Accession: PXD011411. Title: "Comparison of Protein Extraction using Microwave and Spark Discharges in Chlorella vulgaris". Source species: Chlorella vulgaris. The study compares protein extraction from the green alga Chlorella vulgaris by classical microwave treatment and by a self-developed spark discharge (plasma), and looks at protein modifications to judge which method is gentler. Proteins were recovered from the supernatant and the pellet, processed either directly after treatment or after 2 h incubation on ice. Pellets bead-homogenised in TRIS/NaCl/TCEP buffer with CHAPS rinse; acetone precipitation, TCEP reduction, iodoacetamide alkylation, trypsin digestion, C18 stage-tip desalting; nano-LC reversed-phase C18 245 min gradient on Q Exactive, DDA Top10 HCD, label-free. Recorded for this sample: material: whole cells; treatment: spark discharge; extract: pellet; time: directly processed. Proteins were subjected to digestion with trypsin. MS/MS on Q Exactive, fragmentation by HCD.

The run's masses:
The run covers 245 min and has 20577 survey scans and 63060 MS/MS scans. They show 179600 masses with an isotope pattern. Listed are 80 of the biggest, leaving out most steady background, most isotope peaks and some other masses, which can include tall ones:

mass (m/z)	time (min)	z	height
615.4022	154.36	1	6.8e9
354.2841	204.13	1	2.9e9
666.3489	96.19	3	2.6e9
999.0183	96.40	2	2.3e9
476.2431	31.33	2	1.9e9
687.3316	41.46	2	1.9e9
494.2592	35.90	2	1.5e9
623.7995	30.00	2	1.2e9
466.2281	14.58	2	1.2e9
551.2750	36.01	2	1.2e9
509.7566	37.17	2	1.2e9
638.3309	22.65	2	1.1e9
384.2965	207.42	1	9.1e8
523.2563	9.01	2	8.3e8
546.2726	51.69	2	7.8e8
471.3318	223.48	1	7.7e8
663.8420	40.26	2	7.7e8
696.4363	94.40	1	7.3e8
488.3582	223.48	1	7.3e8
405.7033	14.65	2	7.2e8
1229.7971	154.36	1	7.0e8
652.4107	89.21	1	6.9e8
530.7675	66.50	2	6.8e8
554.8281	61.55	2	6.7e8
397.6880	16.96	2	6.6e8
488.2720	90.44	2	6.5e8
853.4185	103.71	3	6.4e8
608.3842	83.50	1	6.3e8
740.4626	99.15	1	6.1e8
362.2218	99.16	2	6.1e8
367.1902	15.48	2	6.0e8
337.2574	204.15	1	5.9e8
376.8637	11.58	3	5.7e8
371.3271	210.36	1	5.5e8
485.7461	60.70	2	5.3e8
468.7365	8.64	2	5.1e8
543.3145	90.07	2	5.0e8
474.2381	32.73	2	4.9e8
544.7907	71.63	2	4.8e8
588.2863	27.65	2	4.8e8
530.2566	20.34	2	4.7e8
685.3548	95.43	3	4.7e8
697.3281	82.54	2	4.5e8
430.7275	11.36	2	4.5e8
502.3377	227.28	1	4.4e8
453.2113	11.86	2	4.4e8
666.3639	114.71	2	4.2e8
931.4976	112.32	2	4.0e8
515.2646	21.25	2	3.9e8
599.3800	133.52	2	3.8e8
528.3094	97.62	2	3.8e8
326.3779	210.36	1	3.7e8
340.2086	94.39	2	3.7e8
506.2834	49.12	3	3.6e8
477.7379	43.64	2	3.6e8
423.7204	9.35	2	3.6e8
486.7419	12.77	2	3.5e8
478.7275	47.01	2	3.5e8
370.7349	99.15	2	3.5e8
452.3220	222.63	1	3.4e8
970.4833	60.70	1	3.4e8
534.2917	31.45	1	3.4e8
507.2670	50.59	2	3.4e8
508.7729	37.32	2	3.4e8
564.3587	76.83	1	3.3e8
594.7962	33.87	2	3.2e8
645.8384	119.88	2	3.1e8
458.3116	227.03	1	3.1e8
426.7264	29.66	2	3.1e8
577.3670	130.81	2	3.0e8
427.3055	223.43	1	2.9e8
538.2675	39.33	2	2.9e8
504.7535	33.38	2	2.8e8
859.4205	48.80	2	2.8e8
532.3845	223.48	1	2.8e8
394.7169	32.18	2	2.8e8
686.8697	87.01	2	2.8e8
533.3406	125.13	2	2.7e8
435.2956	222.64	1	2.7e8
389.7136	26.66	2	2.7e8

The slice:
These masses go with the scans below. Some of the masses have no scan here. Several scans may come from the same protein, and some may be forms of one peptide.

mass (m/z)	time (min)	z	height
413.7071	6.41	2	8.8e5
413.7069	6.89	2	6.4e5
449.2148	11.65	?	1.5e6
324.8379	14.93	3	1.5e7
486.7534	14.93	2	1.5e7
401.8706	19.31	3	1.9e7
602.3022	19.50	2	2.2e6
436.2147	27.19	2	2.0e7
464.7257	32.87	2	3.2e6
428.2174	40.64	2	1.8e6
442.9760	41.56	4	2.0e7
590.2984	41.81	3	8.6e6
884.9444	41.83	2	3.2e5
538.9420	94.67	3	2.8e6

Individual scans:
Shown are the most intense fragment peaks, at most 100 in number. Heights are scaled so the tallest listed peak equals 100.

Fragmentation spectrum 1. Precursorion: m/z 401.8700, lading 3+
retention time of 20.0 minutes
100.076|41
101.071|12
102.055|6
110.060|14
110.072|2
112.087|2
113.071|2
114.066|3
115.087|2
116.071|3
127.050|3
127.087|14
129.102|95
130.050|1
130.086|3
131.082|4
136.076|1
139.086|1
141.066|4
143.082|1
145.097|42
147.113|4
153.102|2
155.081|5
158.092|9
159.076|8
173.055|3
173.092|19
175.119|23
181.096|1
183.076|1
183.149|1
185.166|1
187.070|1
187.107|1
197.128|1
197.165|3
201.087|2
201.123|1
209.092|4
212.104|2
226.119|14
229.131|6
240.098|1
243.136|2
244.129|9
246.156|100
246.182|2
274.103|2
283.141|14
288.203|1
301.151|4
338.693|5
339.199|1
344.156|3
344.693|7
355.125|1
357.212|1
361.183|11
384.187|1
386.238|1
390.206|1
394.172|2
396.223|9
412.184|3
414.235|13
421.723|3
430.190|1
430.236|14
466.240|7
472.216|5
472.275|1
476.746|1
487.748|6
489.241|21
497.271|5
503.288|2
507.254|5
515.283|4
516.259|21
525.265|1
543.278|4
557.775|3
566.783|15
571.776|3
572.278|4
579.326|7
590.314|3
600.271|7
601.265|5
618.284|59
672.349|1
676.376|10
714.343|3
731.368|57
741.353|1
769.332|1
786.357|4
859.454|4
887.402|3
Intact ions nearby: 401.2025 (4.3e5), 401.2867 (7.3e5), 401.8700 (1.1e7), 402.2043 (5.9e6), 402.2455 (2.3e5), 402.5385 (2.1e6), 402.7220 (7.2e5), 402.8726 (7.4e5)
Rank 1: ATGDKLEQDAR
Confidence: confident
Could also be: none in contention
Marked peaks: 175.119 y(1), 246.156 y(2), 361.183 y(3), 181.096 y(3)^2+, 489.241 y(4), 618.284 y(5), 731.368 y(6), 430.236 y(7)^2+, 487.748 y(8)^2+, 516.259 y(9)^2+, 566.783 y(10)^2+, 173.092 b(2), 158.092 y(1)-17, 229.131 y(2)-17, 344.156 y(3)-17, 472.216 y(4)-17, 600.271 y(5)-18, 714.343 y(6)-17, 421.723 y(7)-17^2+, 507.254 y(9)-18^2+, 557.775 y(10)-18^2+, 155.081 b(2)-18, 212.104 b(3)-18, 145.097 a(2), 131.082 internal-TG-28, 141.066 internal-TG-18, 159.076 internal-TG, 173.055 internal-GD, 187.070 internal-DA, 243.136 internal-LE, 244.129 internal-DK, 274.103 internal-TGD, 301.151 internal-GDK, 357.212 internal-DKL, 414.235 internal-GDKL, 101.071 Imm-Q, 102.055 Imm-E, 112.087 Imm-R-17

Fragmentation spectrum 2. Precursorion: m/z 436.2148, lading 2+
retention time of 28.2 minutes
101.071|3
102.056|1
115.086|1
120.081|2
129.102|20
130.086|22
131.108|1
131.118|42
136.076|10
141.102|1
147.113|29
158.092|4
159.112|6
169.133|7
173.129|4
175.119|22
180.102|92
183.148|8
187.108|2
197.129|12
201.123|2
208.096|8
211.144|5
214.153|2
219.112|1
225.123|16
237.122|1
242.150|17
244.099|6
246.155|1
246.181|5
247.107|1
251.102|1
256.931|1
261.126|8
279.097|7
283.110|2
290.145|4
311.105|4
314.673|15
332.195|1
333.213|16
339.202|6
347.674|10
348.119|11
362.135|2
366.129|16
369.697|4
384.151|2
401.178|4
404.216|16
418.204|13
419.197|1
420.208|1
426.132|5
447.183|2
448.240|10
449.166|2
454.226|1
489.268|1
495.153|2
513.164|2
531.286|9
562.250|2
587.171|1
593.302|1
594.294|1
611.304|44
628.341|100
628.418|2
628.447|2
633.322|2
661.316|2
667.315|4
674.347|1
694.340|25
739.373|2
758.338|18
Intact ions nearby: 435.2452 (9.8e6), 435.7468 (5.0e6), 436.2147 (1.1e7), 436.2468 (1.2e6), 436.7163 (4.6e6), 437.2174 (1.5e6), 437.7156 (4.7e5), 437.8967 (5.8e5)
Rank 1: LM[Oxidation]YDSVK
Confidence: confident
Could also be: none in contention
Marked peaks: 147.113 y(1), 246.181 y(2), 333.213 y(3), 448.240 y(4), 611.304 y(5), 758.338 y(6), 261.126 b(2), 129.102 y(1)-18, 130.086 y(1)-17, 694.340 y(6)-64, 197.129 b(2)-64, 562.250 b(5)-64, 661.316 b(6)-64, 404.216 precursor-64^2+, 348.119 internal-YDS-18, 366.129 internal-YDS, 426.132 internal-M[Oxidation]YD, 513.164 internal-M[Oxidation]YDS, 136.076 Imm-Y

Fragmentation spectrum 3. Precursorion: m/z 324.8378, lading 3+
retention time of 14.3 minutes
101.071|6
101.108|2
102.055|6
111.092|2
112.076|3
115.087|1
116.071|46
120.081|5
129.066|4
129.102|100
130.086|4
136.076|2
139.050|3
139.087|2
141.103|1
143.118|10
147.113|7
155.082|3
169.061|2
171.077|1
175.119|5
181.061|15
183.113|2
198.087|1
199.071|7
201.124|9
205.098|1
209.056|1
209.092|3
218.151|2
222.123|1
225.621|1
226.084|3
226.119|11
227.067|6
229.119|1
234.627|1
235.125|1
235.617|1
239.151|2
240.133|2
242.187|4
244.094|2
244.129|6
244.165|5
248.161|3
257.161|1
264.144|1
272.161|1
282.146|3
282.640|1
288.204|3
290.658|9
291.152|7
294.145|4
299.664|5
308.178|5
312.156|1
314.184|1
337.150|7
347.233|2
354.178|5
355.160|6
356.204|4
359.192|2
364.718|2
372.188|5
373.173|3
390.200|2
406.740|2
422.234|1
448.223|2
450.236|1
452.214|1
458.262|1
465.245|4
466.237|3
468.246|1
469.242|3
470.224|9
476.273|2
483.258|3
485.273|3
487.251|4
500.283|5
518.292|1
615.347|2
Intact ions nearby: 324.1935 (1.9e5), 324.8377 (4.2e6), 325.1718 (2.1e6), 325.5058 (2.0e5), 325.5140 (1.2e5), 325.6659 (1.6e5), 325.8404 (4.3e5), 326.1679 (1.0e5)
Rank 1: EDLKQDKP
Confidence: confident
Could also be: none in contention
Marked peaks: 116.071 y(1), 244.165 y(2), 359.192 y(3), 487.251 y(4), 244.129 y(4)^2+, 615.347 y(5), 308.178 y(5)^2+, 364.718 y(6)^2+, 422.234 y(7)^2+, 469.242 y(4)-18, 470.224 y(4)-17, 235.125 y(4)-18^2+, 235.617 y(4)-17^2+, 299.664 y(5)-17^2+, 356.204 y(6)-17^2+, 227.067 b(2)-18, 468.246 b(4)-18, 234.627 b(4)-18^2+, 102.055 a(1), 372.188 internal-KQD, 485.273 internal-DLKQ, 500.283 internal-KQDK, 101.071 Imm-Q, 101.108 Imm-K

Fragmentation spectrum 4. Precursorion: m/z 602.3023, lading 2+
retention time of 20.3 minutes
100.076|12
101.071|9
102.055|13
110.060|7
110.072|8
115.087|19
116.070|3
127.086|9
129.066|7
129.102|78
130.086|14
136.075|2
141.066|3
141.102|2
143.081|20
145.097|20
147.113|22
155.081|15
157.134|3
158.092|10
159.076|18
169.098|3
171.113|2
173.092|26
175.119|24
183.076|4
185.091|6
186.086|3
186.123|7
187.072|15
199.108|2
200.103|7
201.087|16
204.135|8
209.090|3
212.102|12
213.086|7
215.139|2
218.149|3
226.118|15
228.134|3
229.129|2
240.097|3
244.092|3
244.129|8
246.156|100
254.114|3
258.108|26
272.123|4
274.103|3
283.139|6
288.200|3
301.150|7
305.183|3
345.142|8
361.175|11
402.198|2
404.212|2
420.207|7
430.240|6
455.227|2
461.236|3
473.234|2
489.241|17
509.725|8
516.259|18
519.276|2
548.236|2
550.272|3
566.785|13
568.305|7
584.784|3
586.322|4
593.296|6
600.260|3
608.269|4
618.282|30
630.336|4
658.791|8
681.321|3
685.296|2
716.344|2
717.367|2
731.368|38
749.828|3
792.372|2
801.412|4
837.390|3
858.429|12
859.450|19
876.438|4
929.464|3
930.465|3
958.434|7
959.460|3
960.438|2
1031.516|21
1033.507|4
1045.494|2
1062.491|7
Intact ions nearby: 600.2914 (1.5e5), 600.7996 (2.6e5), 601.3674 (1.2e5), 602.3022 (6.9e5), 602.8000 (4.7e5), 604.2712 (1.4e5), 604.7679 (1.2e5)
Same neutral mass as scan 1, in a different charge state and at about the same time. The peaks in common include scan 1's y(1), y(2), y(4), y(5), y(6), y(7)^2+, y(9)^2+ and y(10)^2+.
Rank 1: ATGDKLEQDAR
Confidence: confident
Could also be: none in contention
Marked peaks: 175.119 y(1), 246.156 y(2), 489.241 y(4), 618.282 y(5), 731.368 y(6), 859.450 y(7), 430.240 y(7)^2+, 1031.516 y(9), 516.259 y(9)^2+, 566.785 y(10)^2+, 173.092 b(2), 345.142 b(4), 473.234 b(5), 586.322 b(6), 958.434 b(9), 158.092 y(1)-17, 229.129 y(2)-17, 155.081 b(2)-18, 212.102 b(3)-18, 455.227 b(5)-18, 568.305 b(6)-18, 145.097 a(2), 593.296 precursor-18^2+, 141.066 internal-TG-18, 159.076 internal-TG, 187.072 internal-DA, 240.097 internal-EQ-18, 244.092 internal-QD, 244.129 internal-DK, 258.108 internal-EQ, 274.103 internal-TGD, 301.150 internal-GDK, 402.198 internal-TGDK, 101.071 Imm-Q, 102.055 Imm-E

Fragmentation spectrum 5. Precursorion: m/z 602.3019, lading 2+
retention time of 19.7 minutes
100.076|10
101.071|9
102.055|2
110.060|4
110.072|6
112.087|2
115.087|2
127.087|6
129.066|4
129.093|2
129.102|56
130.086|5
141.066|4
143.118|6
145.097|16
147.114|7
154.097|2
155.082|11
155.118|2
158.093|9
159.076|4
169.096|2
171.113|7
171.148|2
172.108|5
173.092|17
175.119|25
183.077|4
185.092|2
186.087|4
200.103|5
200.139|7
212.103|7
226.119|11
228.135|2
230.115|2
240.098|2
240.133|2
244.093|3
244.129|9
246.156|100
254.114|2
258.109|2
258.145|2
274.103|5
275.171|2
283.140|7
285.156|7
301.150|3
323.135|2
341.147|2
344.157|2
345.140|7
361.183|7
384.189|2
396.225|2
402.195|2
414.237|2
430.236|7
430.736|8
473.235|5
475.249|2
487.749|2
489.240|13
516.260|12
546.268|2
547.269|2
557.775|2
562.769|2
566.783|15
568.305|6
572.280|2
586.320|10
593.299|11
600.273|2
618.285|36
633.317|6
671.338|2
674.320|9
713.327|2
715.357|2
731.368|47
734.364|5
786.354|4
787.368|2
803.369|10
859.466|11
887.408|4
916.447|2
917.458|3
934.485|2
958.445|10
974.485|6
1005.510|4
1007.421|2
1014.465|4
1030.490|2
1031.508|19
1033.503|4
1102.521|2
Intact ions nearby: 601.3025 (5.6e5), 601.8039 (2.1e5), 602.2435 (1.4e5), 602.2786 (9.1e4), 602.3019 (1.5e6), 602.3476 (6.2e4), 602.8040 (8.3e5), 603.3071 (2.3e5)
The same precursor as scan 4. The peaks in common include that scan's y(4), y(5), y(6), y(7), y(7)^2+, y(9), y(9)^2+ and y(10)^2+.
Rank 1: ATGDKLEQDAR
Confidence: confident
Could also be: none in contention
Marked peaks: 175.119 y(1), 246.156 y(2), 361.183 y(3), 489.240 y(4), 618.285 y(5), 731.368 y(6), 859.466 y(7), 430.236 y(7)^2+, 974.485 y(8), 487.749 y(8)^2+, 1031.508 y(9), 516.260 y(9)^2+, 566.783 y(10)^2+, 173.092 b(2), 230.115 b(3), 345.140 b(4), 473.235 b(5), 586.320 b(6), 715.357 b(7), 958.445 b(9), 158.093 y(1)-17, 344.157 y(3)-17, 600.273 y(5)-18, 557.775 y(10)-18^2+, 155.082 b(2)-18, 212.103 b(3)-18, 568.305 b(6)-18, 145.097 a(2), 593.299 precursor-18^2+, 141.066 internal-TG-18, 159.076 internal-TG, 240.098 internal-EQ-18, 244.093 internal-QD, 244.129 internal-DK, 258.109 internal-EQ, 274.103 internal-TGD, 301.150 internal-GDK, 402.195 internal-TGDK, 414.237 internal-GDKL, 101.071 Imm-Q, 102.055 Imm-E, 112.087 Imm-R-17

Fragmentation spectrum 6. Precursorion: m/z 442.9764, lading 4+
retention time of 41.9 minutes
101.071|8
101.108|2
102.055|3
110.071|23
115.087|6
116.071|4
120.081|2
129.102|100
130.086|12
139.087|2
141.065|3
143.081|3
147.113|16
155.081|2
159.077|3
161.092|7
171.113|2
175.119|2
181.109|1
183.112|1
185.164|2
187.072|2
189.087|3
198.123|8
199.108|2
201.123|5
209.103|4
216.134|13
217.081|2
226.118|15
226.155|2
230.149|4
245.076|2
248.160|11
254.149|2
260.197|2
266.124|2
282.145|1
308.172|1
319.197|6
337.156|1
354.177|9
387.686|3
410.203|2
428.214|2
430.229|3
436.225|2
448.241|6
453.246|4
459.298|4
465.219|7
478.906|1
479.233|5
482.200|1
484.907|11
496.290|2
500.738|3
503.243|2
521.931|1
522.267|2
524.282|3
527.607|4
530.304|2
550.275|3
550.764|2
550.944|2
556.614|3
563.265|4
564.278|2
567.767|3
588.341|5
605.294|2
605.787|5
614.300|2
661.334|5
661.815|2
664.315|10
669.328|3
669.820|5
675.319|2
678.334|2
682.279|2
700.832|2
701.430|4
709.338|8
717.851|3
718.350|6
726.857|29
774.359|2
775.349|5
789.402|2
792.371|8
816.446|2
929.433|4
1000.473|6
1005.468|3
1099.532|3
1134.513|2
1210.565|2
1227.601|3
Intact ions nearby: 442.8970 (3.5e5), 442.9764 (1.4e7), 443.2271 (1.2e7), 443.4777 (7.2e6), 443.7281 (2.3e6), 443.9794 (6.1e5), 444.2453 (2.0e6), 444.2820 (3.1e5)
Rank 1: TSKPQQVAHQTDEATK
Confidence: confident
Could also be: none in contention
Marked peaks: 147.113 y(1), 248.160 y(2), 319.197 y(3), 448.241 y(4), 563.265 y(5), 664.315 y(6), 792.371 y(7), 929.433 y(8), 465.219 y(8)^2+, 1000.473 y(9), 500.738 y(9)^2+, 1099.532 y(10), 550.275 y(10)^2+, 1227.601 y(11), 614.300 y(11)^2+, 678.334 y(12)^2+, 726.857 y(13)^2+, 484.907 y(13)^3+, 527.607 y(14)^3+, 556.614 y(15)^3+, 189.087 b(2), 661.334 b(12)^2+, 129.102 y(1)-18, 130.086 y(1)-17, 230.149 y(2)-18, 116.071 y(2)-17^2+, 430.229 y(4)-18, 774.359 y(7)-18, 775.349 y(7)-17, 387.686 y(7)-18^2+, 1210.565 y(11)-17, 605.294 y(11)-18^2+, 605.787 y(11)-17^2+, 669.328 y(12)-18^2+, 669.820 y(12)-17^2+, 717.851 y(13)-18^2+, 718.350 y(13)-17^2+, 199.108 b(4)-17^2+, 524.282 b(5)-18, 161.092 a(2), 171.113 internal-VA, 181.109 internal-AH-28, 198.123 internal-PQ-28, 209.103 internal-AH, 216.134 internal-SK, 217.081 internal-TD, 226.118 internal-PQ, 226.155 internal-KP, 245.076 internal-DE, 266.124 internal-HQ, 308.172 internal-VAH, 354.177 internal-PQQ, 453.246 internal-PQQV, 482.200 internal-HQTD, 101.071 Imm-Q, 101.108 Imm-K, 102.055 Imm-E, 110.071 Imm-H

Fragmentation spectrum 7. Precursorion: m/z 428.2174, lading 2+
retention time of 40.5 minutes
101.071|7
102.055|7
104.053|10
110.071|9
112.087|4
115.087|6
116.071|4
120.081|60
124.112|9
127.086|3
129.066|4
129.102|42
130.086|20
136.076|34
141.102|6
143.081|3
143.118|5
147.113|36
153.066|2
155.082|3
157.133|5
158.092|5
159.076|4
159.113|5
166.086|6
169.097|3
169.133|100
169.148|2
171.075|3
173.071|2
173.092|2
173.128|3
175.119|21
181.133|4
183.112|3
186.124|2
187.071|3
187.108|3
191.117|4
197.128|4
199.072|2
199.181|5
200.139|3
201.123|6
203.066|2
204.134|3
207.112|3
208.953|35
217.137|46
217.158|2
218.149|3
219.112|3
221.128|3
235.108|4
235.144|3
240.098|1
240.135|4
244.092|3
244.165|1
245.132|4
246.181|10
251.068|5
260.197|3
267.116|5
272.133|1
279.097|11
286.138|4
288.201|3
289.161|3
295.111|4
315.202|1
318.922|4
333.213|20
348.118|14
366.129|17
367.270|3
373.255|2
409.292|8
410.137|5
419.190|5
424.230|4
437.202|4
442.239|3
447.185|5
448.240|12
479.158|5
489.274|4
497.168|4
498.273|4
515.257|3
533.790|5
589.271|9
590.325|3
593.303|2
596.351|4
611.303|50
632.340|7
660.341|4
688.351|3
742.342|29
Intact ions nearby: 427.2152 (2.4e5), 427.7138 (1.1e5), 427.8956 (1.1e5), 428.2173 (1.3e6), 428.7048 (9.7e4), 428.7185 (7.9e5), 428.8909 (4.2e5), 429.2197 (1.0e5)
Compared with scan 2, the neutral mass is about 15.99 Da lighter. Recurring here: scan 2's y(1), y(2), y(3), y(4) and y(5). Moved by the same mass: scan 2's b(2) to 245.132, y(6) to 742.342.
Rank 1: LMYDSVK
Confidence: confident
Could also be: none in contention
Marked peaks: 147.113 y(1), 246.181 y(2), 333.213 y(3), 448.240 y(4), 611.303 y(5), 742.342 y(6), 245.132 b(2), 129.102 y(1)-18, 130.086 y(1)-17, 315.202 y(3)-18, 217.137 a(2), 348.118 internal-YDS-18, 366.129 internal-YDS, 410.137 internal-MYD, 497.168 internal-MYDS, 104.053 Imm-M, 136.076 Imm-Y

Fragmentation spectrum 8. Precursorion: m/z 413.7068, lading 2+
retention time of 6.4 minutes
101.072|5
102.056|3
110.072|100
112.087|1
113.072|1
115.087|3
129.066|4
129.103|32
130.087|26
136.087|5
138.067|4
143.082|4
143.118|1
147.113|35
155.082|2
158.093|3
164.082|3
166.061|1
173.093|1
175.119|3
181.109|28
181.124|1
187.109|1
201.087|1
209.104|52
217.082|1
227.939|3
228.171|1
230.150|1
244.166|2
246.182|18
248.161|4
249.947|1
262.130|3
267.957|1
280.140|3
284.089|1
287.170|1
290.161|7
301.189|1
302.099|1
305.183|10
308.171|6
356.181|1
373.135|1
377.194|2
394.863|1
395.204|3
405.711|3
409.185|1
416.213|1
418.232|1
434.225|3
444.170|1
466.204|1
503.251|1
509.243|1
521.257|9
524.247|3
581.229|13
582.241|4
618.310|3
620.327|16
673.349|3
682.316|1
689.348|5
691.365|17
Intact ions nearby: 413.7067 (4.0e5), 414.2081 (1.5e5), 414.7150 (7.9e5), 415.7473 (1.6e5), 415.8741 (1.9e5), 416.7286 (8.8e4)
Rank 1: HAAEGDVK
Confidence: confident
Could also be: none in contention
Marked peaks: 147.113 y(1), 246.182 y(2), 418.232 y(4), 618.310 y(6), 689.348 y(7), 209.104 b(2), 280.140 b(3), 409.185 b(4), 466.204 b(5), 581.229 b(6), 129.103 y(1)-18, 130.087 y(1)-17, 228.171 y(2)-18, 262.130 b(3)-18, 181.109 a(2), 115.087 internal-AA-28, 143.082 internal-AA, 173.093 internal-AE-28, 201.087 internal-AE, 284.089 internal-EGD-18, 302.099 internal-EGD, 373.135 internal-AEGD, 102.056 Imm-E, 110.072 Imm-H

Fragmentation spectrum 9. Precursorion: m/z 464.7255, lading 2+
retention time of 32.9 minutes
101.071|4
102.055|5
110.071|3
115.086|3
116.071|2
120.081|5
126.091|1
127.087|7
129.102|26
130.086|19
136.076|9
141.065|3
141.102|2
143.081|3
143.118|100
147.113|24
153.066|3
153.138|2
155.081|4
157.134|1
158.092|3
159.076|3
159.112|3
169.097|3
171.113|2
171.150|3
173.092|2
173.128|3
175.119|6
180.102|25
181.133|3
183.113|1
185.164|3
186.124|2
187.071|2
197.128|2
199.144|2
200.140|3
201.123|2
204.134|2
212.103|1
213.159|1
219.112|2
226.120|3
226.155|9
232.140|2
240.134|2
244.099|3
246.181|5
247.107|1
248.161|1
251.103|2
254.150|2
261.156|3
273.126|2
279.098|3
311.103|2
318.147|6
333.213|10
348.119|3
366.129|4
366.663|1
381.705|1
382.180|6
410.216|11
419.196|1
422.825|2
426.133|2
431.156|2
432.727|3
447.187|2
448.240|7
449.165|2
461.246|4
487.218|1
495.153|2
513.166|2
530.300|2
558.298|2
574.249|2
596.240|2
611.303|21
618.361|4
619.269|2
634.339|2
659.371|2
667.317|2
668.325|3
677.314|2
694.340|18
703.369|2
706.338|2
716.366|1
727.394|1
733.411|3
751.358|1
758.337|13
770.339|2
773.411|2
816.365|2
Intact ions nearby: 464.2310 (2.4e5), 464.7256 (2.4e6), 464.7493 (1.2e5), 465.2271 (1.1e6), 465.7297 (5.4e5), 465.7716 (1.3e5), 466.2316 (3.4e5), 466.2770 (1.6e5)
Compared with scan 2, this peptide measures about 57.02 Da heavier. Recurring here: that scan's y(1), y(2), y(3), y(4), y(5) and y(6). Shifted by that mass: that scan's b(2) to 318.147.
Rank 1: [Carbamidomethyl]-LM[Oxidation]YDSVK
Confidence: probable
Could also be: none in contention
Marked peaks: 147.113 y(1), 246.181 y(2), 333.213 y(3), 448.240 y(4), 611.303 y(5), 758.337 y(6), 171.113 b(1), 318.147 b(2), 596.240 b(4), 129.102 y(1)-18, 130.086 y(1)-17, 694.340 y(6)-64, 254.150 b(2)-64, 619.269 b(5)-64, 143.118 a(1), 432.727 precursor-64^2+, 251.103 internal-YD-28, 279.098 internal-YD, 311.103 internal-M[Oxidation]Y, 348.119 internal-YDS-18, 366.129 internal-YDS, 426.133 internal-M[Oxidation]YD, 513.166 internal-M[Oxidation]YDS, 136.076 Imm-Y

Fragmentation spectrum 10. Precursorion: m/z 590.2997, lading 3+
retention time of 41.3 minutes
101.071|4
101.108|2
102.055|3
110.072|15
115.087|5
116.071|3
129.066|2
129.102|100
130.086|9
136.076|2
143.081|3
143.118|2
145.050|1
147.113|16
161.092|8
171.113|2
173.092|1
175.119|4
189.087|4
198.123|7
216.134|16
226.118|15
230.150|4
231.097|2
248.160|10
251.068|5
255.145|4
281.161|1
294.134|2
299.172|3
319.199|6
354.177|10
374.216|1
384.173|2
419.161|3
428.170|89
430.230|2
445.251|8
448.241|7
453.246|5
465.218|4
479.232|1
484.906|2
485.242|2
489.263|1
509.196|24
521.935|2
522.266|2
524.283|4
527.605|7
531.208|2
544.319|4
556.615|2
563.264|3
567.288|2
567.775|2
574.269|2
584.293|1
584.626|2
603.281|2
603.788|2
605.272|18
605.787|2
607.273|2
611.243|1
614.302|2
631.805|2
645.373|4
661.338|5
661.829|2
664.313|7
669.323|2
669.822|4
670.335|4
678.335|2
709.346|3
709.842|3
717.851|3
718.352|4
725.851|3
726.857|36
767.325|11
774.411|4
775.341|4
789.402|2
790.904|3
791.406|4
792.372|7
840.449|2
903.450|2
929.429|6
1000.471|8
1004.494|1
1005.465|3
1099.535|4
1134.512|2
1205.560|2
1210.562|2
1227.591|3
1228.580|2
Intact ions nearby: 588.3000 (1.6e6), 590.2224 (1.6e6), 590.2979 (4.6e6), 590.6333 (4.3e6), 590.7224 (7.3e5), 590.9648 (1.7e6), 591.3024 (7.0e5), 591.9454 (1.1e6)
Same neutral mass as scan 6, at another charge. The peaks in common include scan 6's y(10), y(11), y(11)^2+, y(12)^2+, y(13)^2+, y(13)^3+, y(14)^3+ and y(15)^3+.
Rank 1: TSKPQQVAHQTDEATK
Confidence: confident
Could also be: none in contention
Marked peaks: 147.113 y(1), 248.160 y(2), 319.199 y(3), 448.241 y(4), 563.264 y(5), 664.313 y(6), 792.372 y(7), 929.429 y(8), 465.218 y(8)^2+, 1000.471 y(9), 1099.535 y(10), 1227.591 y(11), 614.302 y(11)^2+, 678.335 y(12)^2+, 726.857 y(13)^2+, 484.906 y(13)^3+, 790.904 y(14)^2+, 527.605 y(14)^3+, 556.615 y(15)^3+, 189.087 b(2), 840.449 b(8), 489.263 b(9)^2+, 725.851 b(13)^2+, 129.102 y(1)-18, 130.086 y(1)-17, 230.150 y(2)-18, 116.071 y(2)-17^2+, 430.230 y(4)-18, 775.341 y(7)-17, 1210.562 y(11)-17, 605.787 y(11)-17^2+, 669.323 y(12)-18^2+, 669.822 y(12)-17^2+, 717.851 y(13)-18^2+, 718.352 y(13)-17^2+, 299.172 b(3)-18, 524.283 b(5)-18, 161.092 a(2), 584.293 precursor-18^3+, 584.626 precursor-17^3+, 354.177 internal-PQQ, 453.246 internal-PQQV, 661.338 internal-PQQVAH, 101.071 Imm-Q, 101.108 Imm-K, 102.055 Imm-E, 110.072 Imm-H, 485.242 y(13)^3+ 13C, 791.406 y(14)^2+ 13C

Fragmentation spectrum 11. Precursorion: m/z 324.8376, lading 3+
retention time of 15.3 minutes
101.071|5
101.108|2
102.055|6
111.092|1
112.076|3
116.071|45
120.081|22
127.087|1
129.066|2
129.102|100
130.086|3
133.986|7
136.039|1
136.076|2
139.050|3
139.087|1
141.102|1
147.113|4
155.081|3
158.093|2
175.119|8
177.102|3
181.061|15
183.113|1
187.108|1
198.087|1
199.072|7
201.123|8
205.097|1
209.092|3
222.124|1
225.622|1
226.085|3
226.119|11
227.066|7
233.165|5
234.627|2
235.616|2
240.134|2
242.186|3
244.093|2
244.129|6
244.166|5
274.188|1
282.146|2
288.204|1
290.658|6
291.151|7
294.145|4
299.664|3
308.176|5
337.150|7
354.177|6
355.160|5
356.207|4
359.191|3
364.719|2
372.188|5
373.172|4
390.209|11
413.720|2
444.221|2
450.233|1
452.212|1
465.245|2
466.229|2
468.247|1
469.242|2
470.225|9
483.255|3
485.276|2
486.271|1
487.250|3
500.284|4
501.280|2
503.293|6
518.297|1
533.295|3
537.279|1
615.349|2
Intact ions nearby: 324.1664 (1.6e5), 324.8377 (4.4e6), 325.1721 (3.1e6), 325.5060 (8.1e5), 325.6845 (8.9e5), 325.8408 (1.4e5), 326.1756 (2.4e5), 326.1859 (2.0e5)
Same precursor as scan 3. The peaks in common include scan 3's y(1), y(2), y(3), y(4), y(4)^2+, y(5), y(5)^2+ and y(6)^2+.
Rank 1: EDLKQDKP
Confidence: confident
Could also be: none in contention
Marked peaks: 116.071 y(1), 244.166 y(2), 359.191 y(3), 487.250 y(4), 244.129 y(4)^2+, 615.349 y(5), 308.176 y(5)^2+, 364.719 y(6)^2+, 469.242 y(4)-18, 470.225 y(4)-17, 235.616 y(4)-17^2+, 299.664 y(5)-17^2+, 356.207 y(6)-17^2+, 413.720 y(7)-17^2+, 227.066 b(2)-18, 468.247 b(4)-18, 234.627 b(4)-18^2+, 102.055 a(1), 372.188 internal-KQD, 500.284 internal-KQDK, 101.071 Imm-Q, 101.108 Imm-K

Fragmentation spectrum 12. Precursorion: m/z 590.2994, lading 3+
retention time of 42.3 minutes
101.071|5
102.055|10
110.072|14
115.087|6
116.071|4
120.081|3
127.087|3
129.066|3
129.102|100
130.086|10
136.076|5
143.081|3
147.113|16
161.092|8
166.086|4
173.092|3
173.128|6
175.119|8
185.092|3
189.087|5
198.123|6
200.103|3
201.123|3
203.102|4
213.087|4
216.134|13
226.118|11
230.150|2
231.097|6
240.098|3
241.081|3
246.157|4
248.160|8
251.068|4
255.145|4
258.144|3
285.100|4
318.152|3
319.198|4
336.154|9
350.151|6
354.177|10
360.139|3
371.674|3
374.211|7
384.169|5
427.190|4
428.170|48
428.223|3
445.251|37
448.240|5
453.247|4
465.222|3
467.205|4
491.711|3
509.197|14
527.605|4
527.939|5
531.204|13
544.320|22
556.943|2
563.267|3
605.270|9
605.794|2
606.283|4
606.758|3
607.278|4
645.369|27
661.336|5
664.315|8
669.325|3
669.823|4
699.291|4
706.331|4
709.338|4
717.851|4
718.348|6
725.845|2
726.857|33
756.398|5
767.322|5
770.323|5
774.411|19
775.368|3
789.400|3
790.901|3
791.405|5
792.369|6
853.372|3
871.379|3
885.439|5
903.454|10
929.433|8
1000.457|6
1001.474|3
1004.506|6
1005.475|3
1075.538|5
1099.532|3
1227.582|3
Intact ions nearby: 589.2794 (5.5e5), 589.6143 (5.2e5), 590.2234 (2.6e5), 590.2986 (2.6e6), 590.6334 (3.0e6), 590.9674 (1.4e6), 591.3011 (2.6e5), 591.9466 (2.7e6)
The same neutral mass as scan 6, in a different charge state and at about the same time. Shared peaks include that scan's y(7), y(8), y(8)^2+, y(9), y(10), y(11), y(13)^2+ and y(14)^3+.
Rank 1: TSKPQQVAHQTDEATK
Confidence: confident
Could also be: none in contention
Marked peaks: 147.113 y(1), 248.160 y(2), 319.198 y(3), 448.240 y(4), 563.267 y(5), 664.315 y(6), 792.369 y(7), 929.433 y(8), 465.222 y(8)^2+, 1000.457 y(9), 1099.532 y(10), 1227.582 y(11), 726.857 y(13)^2+, 790.901 y(14)^2+, 527.605 y(14)^3+, 189.087 b(2), 661.336 b(12)^2+, 725.845 b(13)^2+, 129.102 y(1)-18, 130.086 y(1)-17, 230.150 y(2)-18, 116.071 y(2)-17^2+, 605.794 y(11)-17^2+, 669.325 y(12)-18^2+, 669.823 y(12)-17^2+, 717.851 y(13)-18^2+, 718.348 y(13)-17^2+, 161.092 a(2), 354.177 internal-PQQ, 453.247 internal-PQQV, 101.071 Imm-Q, 102.055 Imm-E, 110.072 Imm-H, 527.939 y(14)^3+ 13C, 791.405 y(14)^2+ 13C

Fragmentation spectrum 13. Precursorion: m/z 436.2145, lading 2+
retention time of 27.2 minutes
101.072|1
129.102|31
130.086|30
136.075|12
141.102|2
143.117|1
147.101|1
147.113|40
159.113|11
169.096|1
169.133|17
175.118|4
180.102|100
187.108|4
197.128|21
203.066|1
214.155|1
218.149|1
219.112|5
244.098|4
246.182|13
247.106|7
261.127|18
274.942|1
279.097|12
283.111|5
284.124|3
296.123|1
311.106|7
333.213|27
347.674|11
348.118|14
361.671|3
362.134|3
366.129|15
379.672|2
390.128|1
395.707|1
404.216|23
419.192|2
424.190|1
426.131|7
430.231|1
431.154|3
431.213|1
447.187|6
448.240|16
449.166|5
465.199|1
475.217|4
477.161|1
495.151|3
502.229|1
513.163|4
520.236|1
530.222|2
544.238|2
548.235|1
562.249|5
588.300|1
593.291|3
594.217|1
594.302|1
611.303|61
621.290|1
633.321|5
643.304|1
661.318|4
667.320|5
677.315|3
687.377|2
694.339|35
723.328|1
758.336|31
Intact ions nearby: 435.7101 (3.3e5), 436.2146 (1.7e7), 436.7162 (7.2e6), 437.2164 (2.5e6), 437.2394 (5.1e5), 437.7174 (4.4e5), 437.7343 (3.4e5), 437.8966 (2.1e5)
The same precursor as scan 2. The peaks in common include scan 2's b(2), y(1), y(2), y(3), y(4), y(5) and y(6).
Rank 1: LM[Oxidation]YDSVK
Confidence: confident
Could also be: none in contention
Marked peaks: 147.113 y(1), 246.182 y(2), 333.213 y(3), 448.240 y(4), 611.303 y(5), 758.336 y(6), 379.672 y(6)^2+, 261.127 b(2), 424.190 b(3), 129.102 y(1)-18, 130.086 y(1)-17, 430.231 y(4)-18, 431.213 y(4)-17, 593.291 y(5)-18, 694.339 y(6)-64, 347.674 y(6)-64^2+, 197.128 b(2)-64, 475.217 b(4)-64, 562.249 b(5)-64, 661.318 b(6)-64, 404.216 precursor-64^2+, 348.118 internal-YDS-18, 366.129 internal-YDS, 426.131 internal-M[Oxidation]YD, 465.199 internal-YDSV, 513.163 internal-M[Oxidation]YDS, 136.075 Imm-Y

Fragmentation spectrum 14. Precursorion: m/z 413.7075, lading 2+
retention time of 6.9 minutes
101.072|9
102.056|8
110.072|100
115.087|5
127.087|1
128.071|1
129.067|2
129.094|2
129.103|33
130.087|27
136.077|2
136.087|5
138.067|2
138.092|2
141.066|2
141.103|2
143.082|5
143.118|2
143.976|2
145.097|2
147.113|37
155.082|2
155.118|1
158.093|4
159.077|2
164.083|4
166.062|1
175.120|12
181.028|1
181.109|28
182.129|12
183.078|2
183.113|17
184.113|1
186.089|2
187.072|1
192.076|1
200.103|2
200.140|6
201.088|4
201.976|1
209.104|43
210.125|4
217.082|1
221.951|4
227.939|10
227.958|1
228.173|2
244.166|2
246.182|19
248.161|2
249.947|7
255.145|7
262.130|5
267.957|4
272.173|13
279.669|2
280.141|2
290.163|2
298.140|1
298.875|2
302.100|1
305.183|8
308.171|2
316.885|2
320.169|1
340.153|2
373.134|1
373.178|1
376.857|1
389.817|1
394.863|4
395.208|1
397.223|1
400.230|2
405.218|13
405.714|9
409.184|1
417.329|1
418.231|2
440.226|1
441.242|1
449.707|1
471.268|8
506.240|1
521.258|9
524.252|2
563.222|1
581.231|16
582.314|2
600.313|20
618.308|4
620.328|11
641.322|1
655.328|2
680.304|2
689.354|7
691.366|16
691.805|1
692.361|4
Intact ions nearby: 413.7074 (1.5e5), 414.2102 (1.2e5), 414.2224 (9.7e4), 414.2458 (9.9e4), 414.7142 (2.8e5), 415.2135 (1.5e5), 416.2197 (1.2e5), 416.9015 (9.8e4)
Same precursor as scan 8. Shared peaks include scan 8's b(3), b(4), b(6), y(1), y(2), y(4), y(6) and y(7).
Rank 1: HAAEGDVK
Confidence: confident
Could also be: none in contention
Marked peaks: 147.113 y(1), 246.182 y(2), 418.231 y(4), 618.308 y(6), 689.354 y(7), 209.104 b(2), 280.141 b(3), 409.184 b(4), 581.231 b(6), 680.304 b(7), 129.103 y(1)-18, 130.087 y(1)-17, 228.173 y(2)-18, 262.130 b(3)-18, 563.222 b(6)-18, 181.109 a(2), 115.087 internal-AA-28, 143.082 internal-AA, 159.077 internal-EG-28, 183.078 internal-AE-18, 187.072 internal-EG, 201.088 internal-AE, 302.100 internal-EGD, 373.134 internal-AEGD, 102.056 Imm-E, 110.072 Imm-H

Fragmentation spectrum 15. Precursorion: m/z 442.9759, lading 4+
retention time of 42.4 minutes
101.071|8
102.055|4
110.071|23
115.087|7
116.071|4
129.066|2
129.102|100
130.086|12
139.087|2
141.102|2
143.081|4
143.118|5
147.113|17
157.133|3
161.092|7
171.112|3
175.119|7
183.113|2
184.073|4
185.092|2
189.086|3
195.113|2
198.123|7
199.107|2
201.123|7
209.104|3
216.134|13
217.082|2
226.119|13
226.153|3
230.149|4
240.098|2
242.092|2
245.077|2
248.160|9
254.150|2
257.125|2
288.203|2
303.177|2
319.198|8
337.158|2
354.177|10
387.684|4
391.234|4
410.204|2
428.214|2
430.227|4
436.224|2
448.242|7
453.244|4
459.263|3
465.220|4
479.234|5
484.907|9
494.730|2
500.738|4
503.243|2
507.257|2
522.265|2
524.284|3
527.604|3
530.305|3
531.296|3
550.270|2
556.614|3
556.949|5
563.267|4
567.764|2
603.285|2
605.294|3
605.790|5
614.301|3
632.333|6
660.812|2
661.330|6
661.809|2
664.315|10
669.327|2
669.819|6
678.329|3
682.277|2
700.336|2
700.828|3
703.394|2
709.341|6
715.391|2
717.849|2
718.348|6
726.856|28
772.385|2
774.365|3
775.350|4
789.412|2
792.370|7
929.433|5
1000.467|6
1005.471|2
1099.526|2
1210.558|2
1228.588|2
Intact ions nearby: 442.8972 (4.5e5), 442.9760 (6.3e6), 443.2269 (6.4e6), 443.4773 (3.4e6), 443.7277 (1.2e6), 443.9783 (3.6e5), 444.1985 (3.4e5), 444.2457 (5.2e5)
Same neutral mass as scan 12, at another charge and at about the same time. Recurring here: that scan's y(5), y(6), y(7), y(8), y(8)^2+, y(9), y(13)^2+ and y(14)^3+.
Rank 1: TSKPQQVAHQTDEATK
Confidence: confident
Could also be: none in contention
Marked peaks: 147.113 y(1), 248.160 y(2), 319.198 y(3), 448.242 y(4), 563.267 y(5), 664.315 y(6), 792.370 y(7), 929.433 y(8), 465.220 y(8)^2+, 1000.467 y(9), 500.738 y(9)^2+, 550.270 y(10)^2+, 614.301 y(11)^2+, 678.329 y(12)^2+, 726.856 y(13)^2+, 484.907 y(13)^3+, 527.604 y(14)^3+, 556.614 y(15)^3+, 189.086 b(2), 661.330 b(12)^2+, 129.102 y(1)-18, 130.086 y(1)-17, 230.149 y(2)-18, 116.071 y(2)-17^2+, 430.227 y(4)-18, 774.365 y(7)-18, 775.350 y(7)-17, 387.684 y(7)-18^2+, 605.294 y(11)-18^2+, 605.790 y(11)-17^2+, 669.327 y(12)-18^2+, 669.819 y(12)-17^2+, 717.849 y(13)-18^2+, 718.348 y(13)-17^2+, 199.107 b(4)-17^2+, 524.284 b(5)-18, 161.092 a(2), 143.118 internal-VA-28, 171.112 internal-VA, 198.123 internal-PQ-28, 209.104 internal-AH, 216.134 internal-SK, 217.082 internal-TD, 226.119 internal-PQ, 226.153 internal-KP, 245.077 internal-DE, 257.125 internal-QQ, 354.177 internal-PQQ, 453.244 internal-PQQV, 101.071 Imm-Q, 102.055 Imm-E, 110.071 Imm-H, 556.949 y(15)^3+ 13C

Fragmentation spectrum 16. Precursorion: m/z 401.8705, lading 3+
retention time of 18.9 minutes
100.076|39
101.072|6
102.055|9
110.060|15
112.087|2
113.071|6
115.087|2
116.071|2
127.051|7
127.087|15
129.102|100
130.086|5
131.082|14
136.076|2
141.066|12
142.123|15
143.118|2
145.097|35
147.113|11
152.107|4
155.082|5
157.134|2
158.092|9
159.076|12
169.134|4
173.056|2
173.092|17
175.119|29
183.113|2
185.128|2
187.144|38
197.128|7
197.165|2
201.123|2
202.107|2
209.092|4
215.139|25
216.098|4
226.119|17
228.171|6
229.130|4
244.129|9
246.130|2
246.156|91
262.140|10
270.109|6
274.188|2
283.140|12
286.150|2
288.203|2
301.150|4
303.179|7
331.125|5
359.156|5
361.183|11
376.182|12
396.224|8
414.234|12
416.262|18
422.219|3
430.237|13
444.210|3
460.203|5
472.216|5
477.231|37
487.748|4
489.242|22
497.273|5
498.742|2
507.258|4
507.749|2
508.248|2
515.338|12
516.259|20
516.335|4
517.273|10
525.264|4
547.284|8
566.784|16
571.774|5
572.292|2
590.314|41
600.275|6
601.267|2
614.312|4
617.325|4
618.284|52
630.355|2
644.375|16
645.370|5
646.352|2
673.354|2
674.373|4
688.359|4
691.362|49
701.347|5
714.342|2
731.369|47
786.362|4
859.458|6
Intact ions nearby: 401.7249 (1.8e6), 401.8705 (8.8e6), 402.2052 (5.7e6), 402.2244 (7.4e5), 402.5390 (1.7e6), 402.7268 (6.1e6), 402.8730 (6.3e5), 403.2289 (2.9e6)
The same neutral mass as scan 4, at another charge. Shared peaks include that scan's y(2), y(4), y(5), y(6), y(7), y(7)^2+, y(9)^2+ and y(10)^2+.
Rank 1: ATGDKLEQDAR
Confidence: confident
Could also be: none in contention
Marked peaks: 175.119 y(1), 246.156 y(2), 361.183 y(3), 489.242 y(4), 618.284 y(5), 731.369 y(6), 859.458 y(7), 430.237 y(7)^2+, 487.748 y(8)^2+, 516.259 y(9)^2+, 566.784 y(10)^2+, 173.092 b(2), 158.092 y(1)-17, 229.130 y(2)-17, 472.216 y(4)-17, 600.275 y(5)-18, 714.342 y(6)-17, 507.258 y(9)-18^2+, 507.749 y(9)-17^2+, 155.082 b(2)-18, 145.097 a(2), 301.150 internal-GDK, 414.234 internal-GDKL, 101.072 Imm-Q, 102.055 Imm-E, 112.087 Imm-R-17, 508.248 y(9)-17^2+ 13C

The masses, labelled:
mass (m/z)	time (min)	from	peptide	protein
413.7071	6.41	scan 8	HAAEGDVK	Uncharacterized protein (A0A9D4YWX8)
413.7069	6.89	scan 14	HAAEGDVK	Uncharacterized protein (A0A9D4YWX8)
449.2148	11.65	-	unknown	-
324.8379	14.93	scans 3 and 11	EDLKQDKP	Uncharacterized protein (A0A9D4YWX8)
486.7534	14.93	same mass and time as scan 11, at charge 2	EDLKQDKP	Uncharacterized protein (A0A9D4YWX8)
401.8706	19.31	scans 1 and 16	ATGDKLEQDAR	Uncharacterized protein (A0A9D4YWX8)
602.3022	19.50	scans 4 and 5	ATGDKLEQDAR	Uncharacterized protein (A0A9D4YWX8)
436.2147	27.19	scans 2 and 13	LM[Oxidation]YDSVK	Uncharacterized protein (A0A9D4YWX8)
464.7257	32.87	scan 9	[Carbamidomethyl]-LM[Oxidation]YDSVK	Uncharacterized protein (A0A9D4YWX8)
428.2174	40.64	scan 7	LMYDSVK	Uncharacterized protein (A0A9D4YWX8)
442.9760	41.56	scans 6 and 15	TSKPQQVAHQTDEATK	Uncharacterized protein (A0A9D4YWX8)
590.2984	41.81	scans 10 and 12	TSKPQQVAHQTDEATK	Uncharacterized protein (A0A9D4YWX8)
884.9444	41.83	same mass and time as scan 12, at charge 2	TSKPQQVAHQTDEATK	Uncharacterized protein (A0A9D4YWX8)
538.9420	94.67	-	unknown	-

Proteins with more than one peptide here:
- Scans 1, 2, 3, 4, 5, 6, 7, 8, 9, 10, 11, 12, 13, 14, 15 and 16: 5 peptides of Uncharacterized protein (D9Q98_005240, A0A9D4YWX8). These scans cover residues 28-54, 59-66, 89-95 and 107-114 of its 114 residues.